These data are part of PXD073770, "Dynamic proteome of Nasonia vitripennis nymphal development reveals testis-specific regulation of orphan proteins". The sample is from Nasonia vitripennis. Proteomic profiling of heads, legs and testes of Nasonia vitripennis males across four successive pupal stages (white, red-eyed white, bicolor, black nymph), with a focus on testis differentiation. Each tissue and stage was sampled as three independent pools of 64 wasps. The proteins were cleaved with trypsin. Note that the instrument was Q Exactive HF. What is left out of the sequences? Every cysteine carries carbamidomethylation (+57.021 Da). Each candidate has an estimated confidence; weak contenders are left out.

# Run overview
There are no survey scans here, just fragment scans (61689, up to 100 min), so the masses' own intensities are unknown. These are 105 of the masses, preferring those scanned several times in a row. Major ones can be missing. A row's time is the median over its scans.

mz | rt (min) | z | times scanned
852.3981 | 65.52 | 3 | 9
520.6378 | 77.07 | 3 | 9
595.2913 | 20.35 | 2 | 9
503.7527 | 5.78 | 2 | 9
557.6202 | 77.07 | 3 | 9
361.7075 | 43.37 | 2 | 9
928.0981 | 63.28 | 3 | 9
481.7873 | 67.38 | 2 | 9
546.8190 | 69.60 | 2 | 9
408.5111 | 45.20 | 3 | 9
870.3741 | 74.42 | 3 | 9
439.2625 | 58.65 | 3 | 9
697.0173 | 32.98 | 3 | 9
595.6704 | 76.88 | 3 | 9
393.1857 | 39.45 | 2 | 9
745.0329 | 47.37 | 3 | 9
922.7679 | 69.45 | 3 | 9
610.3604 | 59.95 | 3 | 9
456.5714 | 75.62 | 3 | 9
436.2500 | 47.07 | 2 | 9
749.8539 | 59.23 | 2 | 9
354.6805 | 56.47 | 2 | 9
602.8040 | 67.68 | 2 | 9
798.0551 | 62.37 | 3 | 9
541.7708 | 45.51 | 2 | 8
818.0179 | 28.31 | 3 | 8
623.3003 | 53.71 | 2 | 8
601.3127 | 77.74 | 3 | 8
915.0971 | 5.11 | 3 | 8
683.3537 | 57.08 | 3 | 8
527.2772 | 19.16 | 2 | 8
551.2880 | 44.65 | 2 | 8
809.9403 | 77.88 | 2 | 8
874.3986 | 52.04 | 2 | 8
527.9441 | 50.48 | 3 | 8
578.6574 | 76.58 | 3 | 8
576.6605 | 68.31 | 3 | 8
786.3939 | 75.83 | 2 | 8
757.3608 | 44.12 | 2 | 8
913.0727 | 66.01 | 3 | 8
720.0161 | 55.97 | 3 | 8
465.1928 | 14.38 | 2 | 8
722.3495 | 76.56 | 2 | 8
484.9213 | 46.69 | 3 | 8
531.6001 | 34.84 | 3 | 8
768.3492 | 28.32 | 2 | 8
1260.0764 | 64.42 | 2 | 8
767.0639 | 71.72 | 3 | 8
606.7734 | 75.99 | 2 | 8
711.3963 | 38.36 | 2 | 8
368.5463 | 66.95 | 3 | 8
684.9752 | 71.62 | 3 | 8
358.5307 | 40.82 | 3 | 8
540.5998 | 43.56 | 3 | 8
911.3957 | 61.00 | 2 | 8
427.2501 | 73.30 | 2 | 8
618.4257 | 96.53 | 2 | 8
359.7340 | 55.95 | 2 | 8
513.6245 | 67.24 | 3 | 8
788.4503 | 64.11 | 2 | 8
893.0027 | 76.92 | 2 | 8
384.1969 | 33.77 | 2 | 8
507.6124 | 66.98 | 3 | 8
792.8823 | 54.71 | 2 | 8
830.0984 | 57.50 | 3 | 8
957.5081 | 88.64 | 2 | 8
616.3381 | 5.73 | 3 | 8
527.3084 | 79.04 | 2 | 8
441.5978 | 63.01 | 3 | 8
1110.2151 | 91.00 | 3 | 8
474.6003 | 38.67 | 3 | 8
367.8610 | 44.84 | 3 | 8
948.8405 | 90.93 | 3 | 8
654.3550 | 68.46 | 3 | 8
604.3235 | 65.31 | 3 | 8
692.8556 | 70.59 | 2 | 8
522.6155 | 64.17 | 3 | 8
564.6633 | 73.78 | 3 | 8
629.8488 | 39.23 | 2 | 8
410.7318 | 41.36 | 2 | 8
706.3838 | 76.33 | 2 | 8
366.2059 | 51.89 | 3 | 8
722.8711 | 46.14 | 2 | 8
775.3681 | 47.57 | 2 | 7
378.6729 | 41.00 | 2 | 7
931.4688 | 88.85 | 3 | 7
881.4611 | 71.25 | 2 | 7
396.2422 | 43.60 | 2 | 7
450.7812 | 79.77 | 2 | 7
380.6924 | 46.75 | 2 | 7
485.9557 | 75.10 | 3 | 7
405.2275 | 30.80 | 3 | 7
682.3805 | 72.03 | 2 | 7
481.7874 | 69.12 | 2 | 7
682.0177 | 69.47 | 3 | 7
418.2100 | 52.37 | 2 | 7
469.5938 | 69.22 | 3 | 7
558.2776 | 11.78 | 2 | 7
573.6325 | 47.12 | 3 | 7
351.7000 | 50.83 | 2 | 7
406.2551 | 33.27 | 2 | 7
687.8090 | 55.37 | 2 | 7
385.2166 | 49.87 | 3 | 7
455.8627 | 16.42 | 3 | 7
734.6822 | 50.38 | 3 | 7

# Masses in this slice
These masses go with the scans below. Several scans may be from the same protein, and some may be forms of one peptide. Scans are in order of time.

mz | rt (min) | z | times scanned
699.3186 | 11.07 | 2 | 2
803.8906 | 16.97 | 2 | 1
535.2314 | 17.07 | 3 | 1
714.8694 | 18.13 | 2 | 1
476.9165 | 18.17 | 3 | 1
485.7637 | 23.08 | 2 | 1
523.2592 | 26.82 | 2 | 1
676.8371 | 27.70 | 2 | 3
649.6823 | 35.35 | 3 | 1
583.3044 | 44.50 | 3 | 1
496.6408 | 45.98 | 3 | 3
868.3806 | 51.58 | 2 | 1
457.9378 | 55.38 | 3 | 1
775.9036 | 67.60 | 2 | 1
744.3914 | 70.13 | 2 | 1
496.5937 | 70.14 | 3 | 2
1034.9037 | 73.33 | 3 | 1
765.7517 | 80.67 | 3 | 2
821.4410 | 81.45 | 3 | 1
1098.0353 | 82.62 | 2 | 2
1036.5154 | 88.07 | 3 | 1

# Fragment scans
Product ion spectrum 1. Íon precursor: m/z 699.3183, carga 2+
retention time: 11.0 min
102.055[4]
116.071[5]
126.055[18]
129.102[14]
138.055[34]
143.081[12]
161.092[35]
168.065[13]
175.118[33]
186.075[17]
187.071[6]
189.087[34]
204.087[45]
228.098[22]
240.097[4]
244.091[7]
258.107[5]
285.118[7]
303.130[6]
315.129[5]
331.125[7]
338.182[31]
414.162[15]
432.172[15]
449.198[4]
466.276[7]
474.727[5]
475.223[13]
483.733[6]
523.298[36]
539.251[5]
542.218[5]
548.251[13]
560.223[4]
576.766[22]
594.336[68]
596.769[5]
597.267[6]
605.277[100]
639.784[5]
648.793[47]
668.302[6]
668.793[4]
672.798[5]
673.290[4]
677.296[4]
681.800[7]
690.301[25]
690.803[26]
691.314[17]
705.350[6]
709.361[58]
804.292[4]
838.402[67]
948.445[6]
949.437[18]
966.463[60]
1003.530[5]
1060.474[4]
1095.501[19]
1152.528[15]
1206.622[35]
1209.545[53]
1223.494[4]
Peaks accounted for: 605.28 = y11++ | 594.34 = y5 | 838.40 = y7 | 966.46 = y8 | 709.36 = y6 | 1209.55 = y11 | 648.79 = y12++ | 523.30 = y4 | 161.09 = a2 | 189.09 = b2 | 175.12 = y1 | 338.18 = y2 | 690.80 = prec-NH3++ | 576.77 = y10++ | 228.10 = b3-H2O | 1095.50 = y9 | 949.44 = y8-NH3 | 432.17 = b5 | 1152.53 = y10 | 414.16 = b5-H2O | 475.22 = y8-NH3++ | 548.25 = y9++ | 244.09 = internal-GGE | 466.28 = y3 | 331.13 = internal-SGGE | 285.12 = b4-H2O | 597.27 = y11-NH3++ iso1 | 303.13 = b4 | 483.73 = y8++ | 187.07 = internal-GE | 948.45 = y8-H2O | 539.25 = y9-H2O++ | 258.11 = internal-EQ | 315.13 = internal-GEQ | 596.77 = y11-NH3++ | 474.73 = y8-H2O++ | 542.22 = b6-H2O | 639.78 = y12-H2O++ | 240.10 = internal-EQ-H2O | 102.06 = immonium E | 804.29 = b8
Candidate peptides:
- TSGGEQEDAGKYR 99%
From: Coatomer subunit beta (100114081, A0A7M7GBU4)

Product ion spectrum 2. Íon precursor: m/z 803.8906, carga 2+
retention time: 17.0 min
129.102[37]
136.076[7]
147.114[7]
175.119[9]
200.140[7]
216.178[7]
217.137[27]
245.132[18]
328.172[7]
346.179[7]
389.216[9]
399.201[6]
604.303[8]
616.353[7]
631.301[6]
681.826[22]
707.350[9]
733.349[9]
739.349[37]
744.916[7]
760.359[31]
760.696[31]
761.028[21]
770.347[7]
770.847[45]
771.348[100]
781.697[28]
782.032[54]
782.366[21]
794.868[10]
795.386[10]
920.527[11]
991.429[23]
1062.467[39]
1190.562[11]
Peaks accounted for: 1062.47 = y9 | 129.10 = y1-H2O | 217.14 = a2 | 991.43 = y8 | 681.83 = y12++ | 245.13 = b2 | 1190.56 = y10 | 795.39 = prec-NH3++ | 733.35 = y6 | 389.22 = y3 | 604.30 = y5 | 147.11 = y1 | 346.18 = b3 | 328.17 = b3-H2O | 616.35 = b6 | 631.30 = y11++ | 399.20 = b4-H2O
Candidate peptides:
- MLTAKAEEESQNQK 99%
From: Coatomer subunit beta (100114081, A0A7M7GBU4)

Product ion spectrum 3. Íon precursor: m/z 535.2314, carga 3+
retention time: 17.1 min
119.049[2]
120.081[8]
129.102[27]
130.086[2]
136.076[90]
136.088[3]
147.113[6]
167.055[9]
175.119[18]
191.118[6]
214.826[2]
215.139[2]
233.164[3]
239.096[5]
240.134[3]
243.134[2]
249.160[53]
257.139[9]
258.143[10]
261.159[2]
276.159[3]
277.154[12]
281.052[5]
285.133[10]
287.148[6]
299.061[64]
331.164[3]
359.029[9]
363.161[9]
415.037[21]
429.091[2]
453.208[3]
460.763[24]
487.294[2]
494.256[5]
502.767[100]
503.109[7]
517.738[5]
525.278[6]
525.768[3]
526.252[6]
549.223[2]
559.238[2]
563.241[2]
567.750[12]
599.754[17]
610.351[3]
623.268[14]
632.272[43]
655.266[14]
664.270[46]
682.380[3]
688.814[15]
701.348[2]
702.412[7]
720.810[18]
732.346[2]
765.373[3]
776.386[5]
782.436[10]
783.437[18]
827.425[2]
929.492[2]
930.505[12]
Peaks accounted for: 136.08 = immonium Y | 249.16 = a2 | 664.27 = y10++ | 632.27 = y10-CH4SO++ | 720.81 = y11++ | 175.12 = y1 | 599.75 = y9++ | 688.81 = y11-CH4SO++ | 655.27 = y10-H2O++ | 277.15 = b2 | 567.75 = y9-CH4SO++ | 363.16 = y5++ | 331.16 = y5-CH4SO++ | 549.22 = y8++
Candidate peptides:
- YLETEQDM(ox)SCRR 99%
From: Coatomer subunit beta (100114081, A0A7M7GBU4)

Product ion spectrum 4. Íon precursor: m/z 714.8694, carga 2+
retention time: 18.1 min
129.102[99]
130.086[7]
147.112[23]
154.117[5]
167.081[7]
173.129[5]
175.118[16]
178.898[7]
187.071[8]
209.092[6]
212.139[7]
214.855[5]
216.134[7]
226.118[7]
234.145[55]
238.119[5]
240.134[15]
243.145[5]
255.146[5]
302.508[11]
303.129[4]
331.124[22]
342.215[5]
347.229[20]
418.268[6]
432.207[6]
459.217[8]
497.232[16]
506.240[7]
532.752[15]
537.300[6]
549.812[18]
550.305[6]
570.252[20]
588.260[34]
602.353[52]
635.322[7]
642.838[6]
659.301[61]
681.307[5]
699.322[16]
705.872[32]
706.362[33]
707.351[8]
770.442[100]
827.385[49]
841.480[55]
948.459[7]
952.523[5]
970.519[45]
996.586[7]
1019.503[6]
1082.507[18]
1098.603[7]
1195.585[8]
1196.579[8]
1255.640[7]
Peaks accounted for: 770.44 = y8 | 129.10 = y1-H2O | 659.30 = b7 | 234.15 = y2 | 841.48 = y9 | 602.35 = y6 | 827.39 = b9 | 970.52 = y10 | 588.26 = b6 | 706.36 = prec-NH3++ | 705.87 = prec-H2O++ | 147.11 = y1 | 331.12 = b4 | 570.25 = b6-H2O | 347.23 = y3 | 549.81 = y11++ | 1082.51 = b12 | 497.23 = b11-H2O++ | 532.75 = b12-H2O++ | 240.13 = internal-APA | 187.07 = internal-GE | 459.22 = b5 | 1196.58 = b13 iso1 | 1195.59 = b13 | 1098.60 = y11 | 130.09 = y1-NH3 | 506.24 = b11++ | 216.13 = y2-H2O | 537.30 = internal-PAPSAL | 642.84 = y13++ | 418.27 = y4 | 952.52 = y10-H2O | 303.13 = a4
Candidate peptides:
- SGGEKEAPAPSALSK 99%
From: Coatomer subunit beta (100114081, A0A7M7GBU4)

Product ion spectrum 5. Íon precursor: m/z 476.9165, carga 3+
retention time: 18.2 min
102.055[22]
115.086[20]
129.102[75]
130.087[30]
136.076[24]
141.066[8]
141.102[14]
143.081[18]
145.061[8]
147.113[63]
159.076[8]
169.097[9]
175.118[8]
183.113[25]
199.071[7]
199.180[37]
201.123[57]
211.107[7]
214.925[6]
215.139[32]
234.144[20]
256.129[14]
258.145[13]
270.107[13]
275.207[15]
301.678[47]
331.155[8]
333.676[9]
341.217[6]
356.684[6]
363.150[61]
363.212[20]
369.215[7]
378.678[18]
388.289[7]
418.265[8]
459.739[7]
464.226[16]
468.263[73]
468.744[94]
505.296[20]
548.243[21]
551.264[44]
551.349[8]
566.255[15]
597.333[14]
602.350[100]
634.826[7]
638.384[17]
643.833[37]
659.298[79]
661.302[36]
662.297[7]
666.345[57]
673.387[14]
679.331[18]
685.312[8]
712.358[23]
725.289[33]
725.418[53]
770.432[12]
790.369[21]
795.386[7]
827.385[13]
Same neutral mass as scan 4, in a different charge state and at about the same time. Shared peaks include that scan's b7, b9, y1, y2, y4, y6 and y8.
Peaks accounted for: 602.35 = y6 | 659.30 = b7 | 129.10 = y1-H2O | 147.11 = y1 | 201.12 = y4-NH3++ | 301.68 = y6++ | 130.09 = y1-NH3 | 102.06 = immonium E | 505.30 = y5 | 234.14 = y2 | 378.68 = b8++ | 673.39 = y7 | 256.13 = internal-APS | 827.39 = b9 | 770.43 = y8 | 145.06 = b2 | 418.27 = y4 | 369.22 = internal-PSAL
Candidate peptides:
- SGGEKEAPAPSALSK 99%
From: Coatomer subunit beta (100114081, A0A7M7GBU4)
Another precursor seems to contribute: EVSSYIKK/2 at m/z 477.27, with 275.21 = y2 | 388.29 = y3 | 551.35 = y4 | 638.38 = y5 | 679.33 = b6 | 725.42 = y6

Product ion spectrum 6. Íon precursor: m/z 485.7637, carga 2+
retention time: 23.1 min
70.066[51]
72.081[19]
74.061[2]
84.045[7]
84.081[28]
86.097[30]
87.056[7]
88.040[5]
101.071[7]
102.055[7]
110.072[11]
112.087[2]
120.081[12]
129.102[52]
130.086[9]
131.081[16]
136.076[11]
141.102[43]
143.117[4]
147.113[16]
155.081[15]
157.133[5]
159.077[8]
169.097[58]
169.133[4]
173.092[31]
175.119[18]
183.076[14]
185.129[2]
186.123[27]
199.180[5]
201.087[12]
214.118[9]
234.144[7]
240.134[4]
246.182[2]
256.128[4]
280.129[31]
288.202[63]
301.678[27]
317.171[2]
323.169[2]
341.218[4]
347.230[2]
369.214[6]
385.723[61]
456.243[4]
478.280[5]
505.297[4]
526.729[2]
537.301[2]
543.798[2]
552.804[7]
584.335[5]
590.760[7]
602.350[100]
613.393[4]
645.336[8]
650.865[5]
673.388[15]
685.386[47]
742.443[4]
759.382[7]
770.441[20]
Relative to scan 4, the neutral mass is about 458.21 Da lighter. Recurring here: that scan's y1, y2, y3, y6 and y8. Shifted by that mass: scan 4's b7 to 201.09 (b2 here).
Peaks accounted for: 602.35 = y6 | 385.72 = y8++ | 169.10 = internal-AP | 129.10 = y1-H2O | 70.07 = immonium P | 141.10 = internal-AP-CO | 173.09 = a2 | 280.13 = b3-H2O | 86.10 = immonium L/I | 84.08 = immonium K-NH3 | 301.68 = y6++ | 770.44 = y8 | 147.11 = y1 | 131.08 = internal-SA-CO | 673.39 = y7 | 183.08 = b2-H2O | 201.09 = b2 | 130.09 = y1-NH3 | 159.08 = internal-SA | 102.06 = a1 | 234.14 = y2 | 84.05 = immonium E-H2O | 369.21 = internal-PSAL | 584.34 = y6-H2O | 157.13 = internal-AL-CO | 505.30 = y5 | 256.13 = internal-APS | 240.13 = internal-APA | 456.24 = internal-PSALS | 537.30 = internal-PAPSAL | 347.23 = y3 | 185.13 = internal-AL
Candidate peptides:
- EAPAPSALSK 99%
From: Coatomer subunit beta (100114081, A0A7M7GBU4)

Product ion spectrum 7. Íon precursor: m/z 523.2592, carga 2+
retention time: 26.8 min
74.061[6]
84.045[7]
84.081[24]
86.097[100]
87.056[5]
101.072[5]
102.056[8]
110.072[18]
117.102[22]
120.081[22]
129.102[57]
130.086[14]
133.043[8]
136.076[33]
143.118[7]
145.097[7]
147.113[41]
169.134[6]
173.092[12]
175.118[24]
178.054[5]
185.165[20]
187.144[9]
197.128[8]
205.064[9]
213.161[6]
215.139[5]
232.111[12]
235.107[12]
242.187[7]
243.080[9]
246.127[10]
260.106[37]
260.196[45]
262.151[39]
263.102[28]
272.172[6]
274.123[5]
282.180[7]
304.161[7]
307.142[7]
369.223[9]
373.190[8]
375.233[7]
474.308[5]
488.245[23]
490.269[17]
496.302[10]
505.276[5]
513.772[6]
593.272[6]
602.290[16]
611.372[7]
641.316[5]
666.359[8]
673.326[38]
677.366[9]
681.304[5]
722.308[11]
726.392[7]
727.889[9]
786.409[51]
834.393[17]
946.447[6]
Peaks accounted for: 86.10 = immonium L/I | 786.41 = y7 | 673.33 = y6 | 260.11 = b2 | 175.12 = y1 | 488.25 = y4 | 602.29 = y5 | 232.11 = a2 | 373.19 = b3 | 102.06 = immonium E | 133.04 = immonium C(cam) | 84.05 = immonium E-H2O | 304.16 = y2 | 946.45 = y8 | 87.06 = immonium N
Candidate peptides:
- VCLANPSER 99%
From: Coatomer subunit beta (100114081, A0A7M7GBU4)

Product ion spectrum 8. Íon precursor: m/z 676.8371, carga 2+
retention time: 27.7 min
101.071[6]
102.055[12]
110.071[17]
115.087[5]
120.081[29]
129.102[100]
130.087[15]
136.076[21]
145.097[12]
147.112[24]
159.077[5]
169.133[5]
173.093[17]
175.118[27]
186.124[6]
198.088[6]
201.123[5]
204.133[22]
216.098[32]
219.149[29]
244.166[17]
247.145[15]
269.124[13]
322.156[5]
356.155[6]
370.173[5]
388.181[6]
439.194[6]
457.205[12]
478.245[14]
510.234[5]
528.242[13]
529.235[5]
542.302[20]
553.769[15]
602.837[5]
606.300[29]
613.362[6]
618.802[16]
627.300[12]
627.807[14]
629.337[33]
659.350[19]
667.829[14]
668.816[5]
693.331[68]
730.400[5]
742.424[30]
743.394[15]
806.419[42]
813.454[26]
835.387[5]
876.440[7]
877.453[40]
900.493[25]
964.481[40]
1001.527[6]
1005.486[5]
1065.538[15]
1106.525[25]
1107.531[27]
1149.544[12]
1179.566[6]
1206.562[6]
Peaks accounted for: 129.10 = y1-H2O | 219.15 = a2 | 120.08 = immonium F | 1107.53 = y10 iso1 | 1106.53 = y10 | 147.11 = y1 | 204.13 = y2 | 130.09 = y1-NH3 | 247.15 = b2 | 553.77 = y10++ | 627.81 = y11++ iso1 | 667.83 = prec-H2O++ | 1149.54 = b10 | 627.30 = y11++ | 102.06 = immonium E | 876.44 = y8 | 1206.56 = b11 | 186.12 = y2-H2O | 1005.49 = y9
Candidate peptides:
- VFTEGCRDALGK 90%
From: Coatomer subunit beta (100114081, A0A7M7GBU4)
Another precursor seems to contribute: ATNTSALSGAGVM(ox)R/2 at m/z 676.34, with 173.09 = b2 | 175.12 = y1 | 322.16 = y2 | 388.18 = b4 | 478.25 = y4 | 806.42 = y8 | 877.45 = y9 | 1065.54 = y11

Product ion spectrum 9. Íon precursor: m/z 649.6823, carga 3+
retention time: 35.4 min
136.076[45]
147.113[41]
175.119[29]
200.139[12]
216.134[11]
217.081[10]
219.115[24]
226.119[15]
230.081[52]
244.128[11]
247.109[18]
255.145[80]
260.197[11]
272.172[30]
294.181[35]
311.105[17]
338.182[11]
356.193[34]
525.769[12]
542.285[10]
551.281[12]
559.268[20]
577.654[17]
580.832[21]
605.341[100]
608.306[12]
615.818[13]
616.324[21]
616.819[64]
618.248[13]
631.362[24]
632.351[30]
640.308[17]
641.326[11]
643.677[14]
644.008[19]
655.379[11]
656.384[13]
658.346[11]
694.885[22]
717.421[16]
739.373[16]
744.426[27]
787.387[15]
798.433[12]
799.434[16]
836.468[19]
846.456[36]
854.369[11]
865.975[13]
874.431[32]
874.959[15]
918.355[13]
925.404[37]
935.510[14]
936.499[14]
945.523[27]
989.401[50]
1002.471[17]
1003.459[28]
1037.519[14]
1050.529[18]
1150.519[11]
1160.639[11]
Peaks accounted for: 147.11 = y1 | 846.46 = a9 | 874.43 = b9 | 644.01 = prec-NH3+++ | 643.68 = prec-H2O+++ | 200.14 = b2 | 1160.64 = y11
Candidate peptides:
- AKSQGMALSLGDKINSAQK 60%
From: Coatomer subunit beta (100114081, A0A7M7GBU4), if the peptide is right

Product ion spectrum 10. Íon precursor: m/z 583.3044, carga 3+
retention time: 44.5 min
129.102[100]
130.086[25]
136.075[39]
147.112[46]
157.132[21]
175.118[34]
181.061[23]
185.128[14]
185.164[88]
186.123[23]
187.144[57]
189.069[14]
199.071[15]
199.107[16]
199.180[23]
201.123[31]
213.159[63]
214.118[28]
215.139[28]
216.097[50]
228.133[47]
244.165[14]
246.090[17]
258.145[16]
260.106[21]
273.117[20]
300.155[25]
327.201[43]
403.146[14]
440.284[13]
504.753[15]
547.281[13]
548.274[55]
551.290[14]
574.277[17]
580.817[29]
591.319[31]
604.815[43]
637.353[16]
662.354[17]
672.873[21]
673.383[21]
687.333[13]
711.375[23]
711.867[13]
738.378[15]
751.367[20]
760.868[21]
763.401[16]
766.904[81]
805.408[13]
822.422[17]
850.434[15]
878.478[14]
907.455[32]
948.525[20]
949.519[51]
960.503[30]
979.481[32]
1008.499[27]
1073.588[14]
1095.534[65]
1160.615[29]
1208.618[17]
Peaks accounted for: 129.10 = y1-H2O | 766.90 = y15++ | 216.10 = b2 | 147.11 = y1 | 960.50 = y9 | 1160.62 = y11 | 580.82 = y11++ | 130.09 = y1-NH3 | 672.87 = y13++ | 260.11 = internal-GMA | 273.12 = b3 | 822.42 = y16-NH3++ | 258.15 = y2-NH3 | 637.35 = y12++ | 199.07 = b2-NH3 | 1073.59 = y10 | 547.28 = y5
Candidate peptides:
- SQGMALSLGDKINSAQK 99%
From: Coatomer subunit beta (100114081, A0A7M7GBU4)
Another precursor seems to contribute: VLLNVISTGSTASSNKR/3 at m/z 583.00, with 175.12 = y1 | 213.16 = b2 | 440.28 = b4 | 591.32 = y5 | 662.35 = y6 | 763.40 = y7 | 850.43 = y8 | 907.46 = y9 | 1008.50 = y10 | 1095.53 = y11 | 1208.62 = y12

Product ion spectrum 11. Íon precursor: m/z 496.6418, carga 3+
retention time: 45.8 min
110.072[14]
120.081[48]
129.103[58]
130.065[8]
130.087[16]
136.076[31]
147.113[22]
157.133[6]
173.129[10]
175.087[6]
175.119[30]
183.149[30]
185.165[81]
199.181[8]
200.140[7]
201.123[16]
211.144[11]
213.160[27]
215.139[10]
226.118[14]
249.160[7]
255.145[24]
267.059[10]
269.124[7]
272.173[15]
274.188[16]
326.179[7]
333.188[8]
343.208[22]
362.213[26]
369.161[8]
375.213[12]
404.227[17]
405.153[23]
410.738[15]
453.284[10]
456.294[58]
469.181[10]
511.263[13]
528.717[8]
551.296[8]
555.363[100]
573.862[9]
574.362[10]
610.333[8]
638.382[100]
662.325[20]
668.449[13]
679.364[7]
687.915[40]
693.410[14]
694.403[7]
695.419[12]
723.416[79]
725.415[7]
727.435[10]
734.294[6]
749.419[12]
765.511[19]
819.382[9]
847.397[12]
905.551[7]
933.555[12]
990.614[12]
Peaks accounted for: 638.38 = y11++ | 555.36 = y5 | 185.17 = a2 | 723.42 = b6 | 456.29 = y4 | 687.92 = y12++ | 183.15 = internal-PI-CO | 175.12 = y1 | 213.16 = b2 | 362.21 = b6++ | 255.15 = y2-NH3 | 343.21 = y3 | 272.17 = y2 | 410.74 = b7++ | 226.12 = internal-PQ | 668.45 = y6 | 511.26 = internal-ERPQ | 695.42 = a6 | 933.56 = b8 | 990.61 = y9 | 211.14 = internal-PI | 574.36 = y10++ iso1 | 573.86 = y10++ | 326.18 = y3-NH3
Candidate peptides:
- LVERPQPIVLAPR 99%
From: Coatomer subunit beta (100114081, A0A7M7GBU4)

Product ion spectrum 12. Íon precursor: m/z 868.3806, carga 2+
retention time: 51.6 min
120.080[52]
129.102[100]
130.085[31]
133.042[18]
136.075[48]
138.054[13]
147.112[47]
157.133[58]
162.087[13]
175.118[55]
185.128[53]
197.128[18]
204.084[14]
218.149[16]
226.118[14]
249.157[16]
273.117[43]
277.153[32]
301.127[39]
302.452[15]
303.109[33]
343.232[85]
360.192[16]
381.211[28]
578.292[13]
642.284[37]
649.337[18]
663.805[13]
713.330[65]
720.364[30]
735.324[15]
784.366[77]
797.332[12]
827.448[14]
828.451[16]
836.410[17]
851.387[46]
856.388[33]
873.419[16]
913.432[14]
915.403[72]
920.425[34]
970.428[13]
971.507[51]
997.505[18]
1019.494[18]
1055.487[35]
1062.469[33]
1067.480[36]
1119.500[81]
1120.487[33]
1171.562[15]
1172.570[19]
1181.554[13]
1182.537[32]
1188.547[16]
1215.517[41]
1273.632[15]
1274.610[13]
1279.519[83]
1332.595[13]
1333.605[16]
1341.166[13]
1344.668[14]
Peaks accounted for: 129.10 = y1-H2O | 1279.52 = y11 | 1119.50 = y10 | 784.37 = y7 | 915.40 = y8 | 713.33 = y6 | 157.13 = a2 | 185.13 = b2 | 120.08 = immonium F | 136.08 = immonium Y | 147.11 = y1 | 273.12 = internal-SGQ | 1215.52 = y11-CH4SO | 642.28 = y5 | 1055.49 = y10-CH4SO | 1062.47 = y9 | 130.09 = y1-NH3 | 720.36 = y7-CH4SO | 381.21 = y3 | 133.04 = immonium C(cam) | 218.15 = y2 | 578.29 = y5-CH4SO
Candidate peptides:
- ALSGQCGFMAANM(ox)YAK 99%
From: Coatomer subunit beta (100114081, A0A7M7GBU4)

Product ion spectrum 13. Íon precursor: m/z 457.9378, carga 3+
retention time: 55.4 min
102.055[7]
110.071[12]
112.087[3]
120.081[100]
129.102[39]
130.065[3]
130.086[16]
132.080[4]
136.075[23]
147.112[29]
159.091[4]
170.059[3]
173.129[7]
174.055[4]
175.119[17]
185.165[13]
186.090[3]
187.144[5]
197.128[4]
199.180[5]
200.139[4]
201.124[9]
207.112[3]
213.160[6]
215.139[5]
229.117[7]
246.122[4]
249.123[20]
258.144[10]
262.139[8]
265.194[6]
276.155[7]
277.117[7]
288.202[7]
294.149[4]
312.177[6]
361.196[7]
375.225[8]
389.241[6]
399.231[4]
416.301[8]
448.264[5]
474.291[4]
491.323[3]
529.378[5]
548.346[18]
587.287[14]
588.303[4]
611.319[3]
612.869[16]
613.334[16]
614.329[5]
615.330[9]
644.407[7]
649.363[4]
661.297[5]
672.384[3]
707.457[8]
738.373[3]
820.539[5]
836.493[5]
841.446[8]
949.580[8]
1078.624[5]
Peaks accounted for: 120.08 = immonium F | 129.10 = y1-H2O | 147.11 = y1 | 249.12 = a2 | 548.35 = y9++ | 130.09 = y1-NH3 | 612.87 = y10++ | 258.14 = y2-H2O | 102.06 = immonium E | 276.16 = y2 | 277.12 = b2 | 389.24 = y3 | 491.32 = y8++ | 112.09 = immonium R-NH3
Candidate peptides:
- FENLRPLIIEK 99%
From: Coatomer subunit beta (100114081, A0A7M7GBU4)

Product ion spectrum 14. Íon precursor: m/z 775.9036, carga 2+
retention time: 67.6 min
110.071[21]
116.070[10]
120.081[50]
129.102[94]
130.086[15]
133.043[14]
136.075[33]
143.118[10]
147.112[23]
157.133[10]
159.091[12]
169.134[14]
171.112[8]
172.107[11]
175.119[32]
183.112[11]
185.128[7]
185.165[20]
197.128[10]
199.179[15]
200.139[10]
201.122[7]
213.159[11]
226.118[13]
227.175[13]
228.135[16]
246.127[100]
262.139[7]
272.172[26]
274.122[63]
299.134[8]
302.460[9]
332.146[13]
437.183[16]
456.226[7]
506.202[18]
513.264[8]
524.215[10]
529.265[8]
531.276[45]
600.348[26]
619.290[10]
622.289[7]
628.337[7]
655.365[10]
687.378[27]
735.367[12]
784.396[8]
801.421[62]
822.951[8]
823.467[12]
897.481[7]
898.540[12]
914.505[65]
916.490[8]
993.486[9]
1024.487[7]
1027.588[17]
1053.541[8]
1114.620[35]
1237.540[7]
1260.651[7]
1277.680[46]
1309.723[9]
Peaks accounted for: 246.13 = a2 | 914.51 = y9 | 274.12 = b2 | 801.42 = y8 | 1277.68 = y12 | 1114.62 = y11 | 136.08 = immonium Y | 175.12 = y1 | 687.38 = y7 | 600.35 = y6 | 506.20 = b4-H2O | 1027.59 = y10 | 437.18 = b3 | 228.14 = internal-LN | 199.18 = internal-LL-CO | 133.04 = a1 | 227.18 = internal-LL | 183.11 = internal-SL-H2O | 200.14 = internal-LN-CO | 619.29 = b5-H2O | 524.22 = b4 | 143.12 = internal-AV-CO | 299.13 = internal-NSP | 171.11 = internal-AV | 784.40 = y8-NH3 | 897.48 = y9-NH3 | 201.12 = internal-SL | 1260.65 = y12-NH3
Candidate peptides:
- CIYSLLNSPSAAVR 99%
From: Coatomer subunit beta (100114081, A0A7M7GBU4)

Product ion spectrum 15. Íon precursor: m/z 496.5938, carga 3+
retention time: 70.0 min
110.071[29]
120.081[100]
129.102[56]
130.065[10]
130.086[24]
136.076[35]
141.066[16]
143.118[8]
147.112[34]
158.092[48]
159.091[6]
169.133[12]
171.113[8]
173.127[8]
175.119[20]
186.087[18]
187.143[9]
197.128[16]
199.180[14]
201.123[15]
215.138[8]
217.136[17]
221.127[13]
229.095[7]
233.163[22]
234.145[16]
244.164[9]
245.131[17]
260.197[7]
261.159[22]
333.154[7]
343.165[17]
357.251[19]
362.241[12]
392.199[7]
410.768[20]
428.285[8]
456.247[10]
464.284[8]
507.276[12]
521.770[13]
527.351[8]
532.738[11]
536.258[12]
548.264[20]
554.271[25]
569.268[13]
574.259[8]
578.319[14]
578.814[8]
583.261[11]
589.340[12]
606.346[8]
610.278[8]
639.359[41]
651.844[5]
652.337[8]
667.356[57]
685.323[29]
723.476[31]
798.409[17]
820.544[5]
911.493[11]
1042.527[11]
Peaks accounted for: 120.08 = immonium F | 129.10 = y1-H2O | 158.09 = a2 | 147.11 = y1 | 110.07 = immonium H | 685.32 = y6 | 130.09 = y1-NH3 | 548.26 = y5 | 186.09 = b2 | 798.41 = y7 | 343.17 = y6++ | 234.15 = y2 | 521.77 = y9++ | 911.49 = y8 | 1042.53 = y9 | 456.25 = y8++ | 333.15 = b3 | 392.20 = internal-FLM | 651.84 = y11++
Candidate peptides:
- NAFLMLLHADQSK 99%
From: Coatomer subunit beta (100114081, A0A7M7GBU4)
Another precursor seems to contribute: RYFSLPPVVAPLK/3 at m/z 496.30, with 260.20 = y2 | 428.29 = y4 | 527.35 = y5 | 554.27 = b4 | 667.36 = b5 | 723.48 = y7

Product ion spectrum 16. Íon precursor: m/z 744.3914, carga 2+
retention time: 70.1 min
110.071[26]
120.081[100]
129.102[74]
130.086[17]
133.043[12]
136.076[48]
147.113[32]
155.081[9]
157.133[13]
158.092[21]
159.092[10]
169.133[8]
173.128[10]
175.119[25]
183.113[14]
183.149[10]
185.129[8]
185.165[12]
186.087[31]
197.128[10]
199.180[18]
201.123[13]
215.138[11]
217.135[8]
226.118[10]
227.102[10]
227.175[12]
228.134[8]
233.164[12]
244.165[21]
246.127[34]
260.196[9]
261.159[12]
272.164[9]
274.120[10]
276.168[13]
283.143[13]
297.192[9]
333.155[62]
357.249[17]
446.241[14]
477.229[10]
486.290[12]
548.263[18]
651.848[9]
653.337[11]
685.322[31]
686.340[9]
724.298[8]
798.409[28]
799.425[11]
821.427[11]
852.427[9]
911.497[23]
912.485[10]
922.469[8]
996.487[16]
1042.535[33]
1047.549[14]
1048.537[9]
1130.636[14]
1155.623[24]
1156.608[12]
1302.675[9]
Same neutral mass as scan 15, at another charge and at about the same time. Shared peaks include that scan's b3, y1, y5, y6, y7, y8, y9 and y11++.
Peaks accounted for: 120.08 = immonium F | 129.10 = y1-H2O | 333.16 = b3 | 1042.54 = y9 | 147.11 = y1 | 186.09 = b2 | 685.32 = y6 | 798.41 = y7 | 110.07 = immonium H | 1155.62 = y10 | 911.50 = y8 | 158.09 = a2 | 199.18 = internal-LL-CO | 548.26 = y5 | 130.09 = y1-NH3 | 446.24 = b4 | 233.16 = internal-FL-CO | 261.16 = internal-FL | 227.18 = internal-LL | 477.23 = y4 | 651.85 = y11++ | 1302.68 = y11
Candidate peptides:
- NAFLMLLHADQSK 90%
From: Coatomer subunit beta (100114081, A0A7M7GBU4)

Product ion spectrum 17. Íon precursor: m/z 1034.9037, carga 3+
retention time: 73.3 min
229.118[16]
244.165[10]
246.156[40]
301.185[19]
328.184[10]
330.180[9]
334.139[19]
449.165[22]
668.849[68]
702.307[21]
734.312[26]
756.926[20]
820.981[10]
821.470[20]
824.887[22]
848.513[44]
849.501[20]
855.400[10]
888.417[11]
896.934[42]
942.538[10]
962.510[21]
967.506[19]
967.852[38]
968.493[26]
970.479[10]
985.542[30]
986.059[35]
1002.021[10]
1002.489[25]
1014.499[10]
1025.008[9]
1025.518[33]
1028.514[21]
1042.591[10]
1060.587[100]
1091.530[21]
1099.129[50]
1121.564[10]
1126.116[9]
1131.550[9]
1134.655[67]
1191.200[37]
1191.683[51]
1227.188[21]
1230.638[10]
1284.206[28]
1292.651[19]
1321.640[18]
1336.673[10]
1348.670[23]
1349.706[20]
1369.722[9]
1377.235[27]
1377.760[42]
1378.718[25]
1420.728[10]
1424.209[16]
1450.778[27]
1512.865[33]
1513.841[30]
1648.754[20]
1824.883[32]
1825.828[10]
Peaks accounted for: 1060.59 = y10 | 1134.66 = y21++ | 1099.13 = y20++ | 848.51 = y8 | 1191.20 = y22++ | 1512.87 = y14 | 1284.21 = y24++ | 1377.24 = y26++ | 1450.78 = y27++ | 449.17 = internal-FGED | 702.31 = b7-H2O | 756.93 = y14++ | 334.14 = internal-FGE | 820.98 = y15++ | 1042.59 = y10-H2O | 1131.55 = b11 | 330.18 = b3-H2O | 1126.12 = y21-NH3++
Candidate peptides:
- SIFGEDALANLSIEKPLNKPDAPVVGHIR selected as M+2 90%
From: Coatomer subunit beta (100114081, A0A7M7GBU4)

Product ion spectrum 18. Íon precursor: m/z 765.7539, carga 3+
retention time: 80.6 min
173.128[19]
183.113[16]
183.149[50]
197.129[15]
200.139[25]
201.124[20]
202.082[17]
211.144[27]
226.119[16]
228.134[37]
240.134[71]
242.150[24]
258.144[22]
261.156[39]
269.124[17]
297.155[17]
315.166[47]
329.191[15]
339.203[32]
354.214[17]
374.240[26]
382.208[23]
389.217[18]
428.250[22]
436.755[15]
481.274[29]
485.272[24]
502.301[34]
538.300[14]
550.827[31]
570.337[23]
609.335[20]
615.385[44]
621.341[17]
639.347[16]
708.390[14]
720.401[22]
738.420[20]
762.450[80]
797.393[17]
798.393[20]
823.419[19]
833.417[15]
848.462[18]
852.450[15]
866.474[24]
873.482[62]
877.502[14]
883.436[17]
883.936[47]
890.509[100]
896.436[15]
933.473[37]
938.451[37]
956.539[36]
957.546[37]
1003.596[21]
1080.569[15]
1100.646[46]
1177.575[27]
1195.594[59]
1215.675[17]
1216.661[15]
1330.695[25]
Peaks accounted for: 890.51 = y7 | 762.45 = y6 | 240.13 = b2-H2O | 873.48 = y7-NH3 | 1195.59 = b11 | 183.15 = internal-PI-CO | 1100.65 = y9 | 615.39 = y5 | 261.16 = y2 | 228.13 = internal-NI | 502.30 = y4 | 339.20 = internal-PIQ | 550.83 = y9++ | 481.27 = internal-PGNIV | 1177.58 = b11-H2O | 211.14 = internal-PI | 374.24 = y3 | 1330.70 = y11 | 200.14 = internal-NI-CO | 866.47 = b8 | 485.27 = y4-NH3 | 242.15 = internal-IQ | 382.21 = internal-PGNI | 258.14 = b2 | 720.40 = b7-H2O | 1003.60 = y8 | 609.34 = internal-PGNIVQ | 738.42 = b7 | 389.22 = internal-IQF | 848.46 = b8-H2O | 269.12 = internal-PGN | 1215.68 = y10 | 621.34 = b6-H2O | 639.35 = b6 | 1080.57 = b10
Candidate peptides:
- EKPGNIVQVDDPIQFLQLNK 90%
From: Coatomer subunit beta (100114081, A0A7M7GBU4)

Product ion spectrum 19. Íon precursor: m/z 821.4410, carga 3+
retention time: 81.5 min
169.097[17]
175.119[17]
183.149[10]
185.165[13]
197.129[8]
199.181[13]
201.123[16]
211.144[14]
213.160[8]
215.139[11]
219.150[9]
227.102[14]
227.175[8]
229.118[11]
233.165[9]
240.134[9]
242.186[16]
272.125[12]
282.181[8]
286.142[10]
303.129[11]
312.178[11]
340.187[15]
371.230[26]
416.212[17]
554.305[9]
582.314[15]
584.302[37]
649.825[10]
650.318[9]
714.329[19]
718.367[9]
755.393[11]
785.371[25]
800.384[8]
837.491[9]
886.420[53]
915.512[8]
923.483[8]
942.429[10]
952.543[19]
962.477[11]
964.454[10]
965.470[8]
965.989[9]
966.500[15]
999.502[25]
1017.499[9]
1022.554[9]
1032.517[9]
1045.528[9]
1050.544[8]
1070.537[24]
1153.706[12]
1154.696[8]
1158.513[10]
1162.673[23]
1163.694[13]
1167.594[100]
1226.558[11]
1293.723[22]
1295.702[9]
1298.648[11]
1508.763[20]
Peaks accounted for: 1167.59 = y10 | 886.42 = y7 | 584.30 = y10++ | 371.23 = b3 | 999.50 = y8 | 785.37 = y6 | 1070.54 = y9 | 1162.67 = b10 | 1293.72 = b11 | 1508.76 = y13 | 714.33 = y5 | 952.54 = b8 | 169.10 = internal-PA | 175.12 = y1 | 242.19 = b2 | 582.31 = internal-PELLE | 340.19 = internal-PEL | 211.14 = internal-PL | 227.10 = internal-EP | 199.18 = internal-LL-CO | 1298.65 = y11 | 215.14 = internal-IT | 312.18 = y2 | 183.15 = internal-PL-CO | 649.83 = y11++ | 554.31 = y4 | 1045.53 = y18++ | 282.18 = internal-PAI | 197.13 = internal-IT-H2O | 227.18 = internal-LL | 923.48 = y16-H2O++
Candidate peptides:
- LKEPELLEPLMPAITACLEHR selected as M+2 99%
From: Coatomer subunit beta (100114081, A0A7M7GBU4)

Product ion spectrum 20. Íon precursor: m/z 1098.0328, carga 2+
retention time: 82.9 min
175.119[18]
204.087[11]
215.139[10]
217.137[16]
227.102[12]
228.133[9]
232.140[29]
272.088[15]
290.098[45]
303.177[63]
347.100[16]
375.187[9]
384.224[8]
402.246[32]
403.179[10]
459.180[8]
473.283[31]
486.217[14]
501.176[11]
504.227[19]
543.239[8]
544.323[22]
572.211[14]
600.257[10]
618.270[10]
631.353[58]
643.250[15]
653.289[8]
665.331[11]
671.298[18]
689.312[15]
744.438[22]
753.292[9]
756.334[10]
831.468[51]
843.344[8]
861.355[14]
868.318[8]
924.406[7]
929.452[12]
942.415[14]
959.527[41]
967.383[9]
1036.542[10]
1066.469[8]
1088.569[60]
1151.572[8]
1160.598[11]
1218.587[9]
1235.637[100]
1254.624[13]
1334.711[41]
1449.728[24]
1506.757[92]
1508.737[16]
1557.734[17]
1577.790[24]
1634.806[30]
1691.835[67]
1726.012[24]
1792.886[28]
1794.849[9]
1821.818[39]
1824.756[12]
Peaks accounted for: 1235.64 = y12 | 1506.76 = y15 | 1691.84 = y18 | 303.18 = y3 | 1088.57 = y11 | 631.35 = y7 | 831.47 = y9 | 290.10 = b3 | 1334.71 = y13 | 959.53 = y10 | 402.25 = y4 | 473.28 = y5 | 1634.81 = y17 | 232.14 = y2 | 1792.89 = y19 | 1449.73 = y14 | 1577.79 = y16 | 744.44 = y8 | 544.32 = y6 | 504.23 = b5 | 175.12 = y1 | 671.30 = b8-H2O | 689.31 = b8 | 272.09 = b3-H2O | 486.22 = b5-H2O | 861.36 = b10 | 942.42 = b11-H2O | 215.14 = internal-LT | 403.18 = b4 | 600.26 = b7-H2O | 618.27 = b7 | 228.13 = internal-VAG | 375.19 = a4 | 843.34 = b10-H2O | 543.24 = b6-H2O
Candidate peptides:
- SSDLTGGAGDVFEQSLSAAVAGR 99%
From: Coatomer subunit beta (100114081, A0A7M7GBU4)

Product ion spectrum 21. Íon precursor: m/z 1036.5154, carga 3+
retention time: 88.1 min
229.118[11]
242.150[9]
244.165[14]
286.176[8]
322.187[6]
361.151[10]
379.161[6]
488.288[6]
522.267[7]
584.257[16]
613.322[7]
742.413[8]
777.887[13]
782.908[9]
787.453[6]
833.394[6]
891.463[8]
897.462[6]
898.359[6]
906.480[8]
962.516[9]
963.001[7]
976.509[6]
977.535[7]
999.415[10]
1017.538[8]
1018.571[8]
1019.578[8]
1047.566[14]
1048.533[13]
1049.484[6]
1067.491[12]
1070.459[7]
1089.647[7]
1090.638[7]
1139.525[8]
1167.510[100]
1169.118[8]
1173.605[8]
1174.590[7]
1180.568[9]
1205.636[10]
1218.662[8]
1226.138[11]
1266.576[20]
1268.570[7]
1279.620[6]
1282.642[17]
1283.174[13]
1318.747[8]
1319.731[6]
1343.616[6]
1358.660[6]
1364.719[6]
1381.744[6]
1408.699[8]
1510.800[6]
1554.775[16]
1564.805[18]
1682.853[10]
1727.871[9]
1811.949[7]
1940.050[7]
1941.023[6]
Peaks accounted for: 1167.51 = y10 | 1266.58 = y11 | 1564.81 = b14 | 584.26 = y10++ | 999.42 = y8 | 1205.64 = b11 | 782.91 = b14++ | 1727.87 = b15 | 1318.75 = b12 | 286.18 = b3 | 1070.46 = y9 | 522.27 = y4 | 1940.05 = b17 | 977.54 = b9 | 1090.64 = b10 | 898.36 = y7 | 322.19 = y2
Candidate peptides:
- SVVVLNDIHIDIMDYIVPATCTDAEFR selected as M+1 99%
From: Coatomer subunit beta (100114081, A0A7M7GBU4)

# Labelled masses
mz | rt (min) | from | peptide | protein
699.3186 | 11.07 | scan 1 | TSGGEQEDAGKYR | Coatomer subunit beta (A0A7M7GBU4)
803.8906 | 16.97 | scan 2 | MLTAKAEEESQNQK | Coatomer subunit beta (A0A7M7GBU4)
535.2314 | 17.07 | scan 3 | YLETEQDM(ox)SCRR | Coatomer subunit beta (A0A7M7GBU4)
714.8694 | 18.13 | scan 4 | SGGEKEAPAPSALSK | Coatomer subunit beta (A0A7M7GBU4)
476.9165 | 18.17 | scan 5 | SGGEKEAPAPSALSK | Coatomer subunit beta (A0A7M7GBU4)
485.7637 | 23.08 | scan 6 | EAPAPSALSK | Coatomer subunit beta (A0A7M7GBU4)
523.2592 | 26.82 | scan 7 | VCLANPSER | Coatomer subunit beta (A0A7M7GBU4)
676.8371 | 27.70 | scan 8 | VFTEGCRDALGK | Coatomer subunit beta (A0A7M7GBU4)
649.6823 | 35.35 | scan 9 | AKSQGMALSLGDKINSAQK (uncertain) | Coatomer subunit beta (A0A7M7GBU4), if the peptide is right
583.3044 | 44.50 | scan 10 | SQGMALSLGDKINSAQK | Coatomer subunit beta (A0A7M7GBU4)
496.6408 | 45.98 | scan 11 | LVERPQPIVLAPR | Coatomer subunit beta (A0A7M7GBU4)
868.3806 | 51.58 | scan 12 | ALSGQCGFMAANM(ox)YAK | Coatomer subunit beta (A0A7M7GBU4)
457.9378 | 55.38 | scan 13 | FENLRPLIIEK | Coatomer subunit beta (A0A7M7GBU4)
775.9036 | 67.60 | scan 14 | CIYSLLNSPSAAVR | Coatomer subunit beta (A0A7M7GBU4)
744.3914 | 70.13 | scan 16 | NAFLMLLHADQSK | Coatomer subunit beta (A0A7M7GBU4)
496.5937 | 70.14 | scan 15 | NAFLMLLHADQSK | Coatomer subunit beta (A0A7M7GBU4)
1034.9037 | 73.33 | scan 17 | SIFGEDALANLSIEKPLNKPDAPVVGHIR selected as M+2 | Coatomer subunit beta (A0A7M7GBU4)
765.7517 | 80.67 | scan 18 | EKPGNIVQVDDPIQFLQLNK | Coatomer subunit beta (A0A7M7GBU4)
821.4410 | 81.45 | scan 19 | LKEPELLEPLMPAITACLEHR selected as M+2 | Coatomer subunit beta (A0A7M7GBU4)
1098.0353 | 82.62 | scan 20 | SSDLTGGAGDVFEQSLSAAVAGR | Coatomer subunit beta (A0A7M7GBU4)
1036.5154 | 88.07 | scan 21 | SVVVLNDIHIDIMDYIVPATCTDAEFR selected as M+1 | Coatomer subunit beta (A0A7M7GBU4)

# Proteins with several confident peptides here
- Scans 1, 2, 3, 4, 5, 6, 7, 8, 10, 11, 12, 13, 14, 15, 16, 17, 18, 19, 20 and 21: 18 peptides of Coatomer subunit beta (100114081, A0A7M7GBU4). These scans cover residues 128-148, 181-205, 235-243, 249-262, 368-380, 431-441, 631-656, 659-716, 769-781, 816-842, 884-928 and 933-949 of its 959 residues. Scan 9 may belong here too.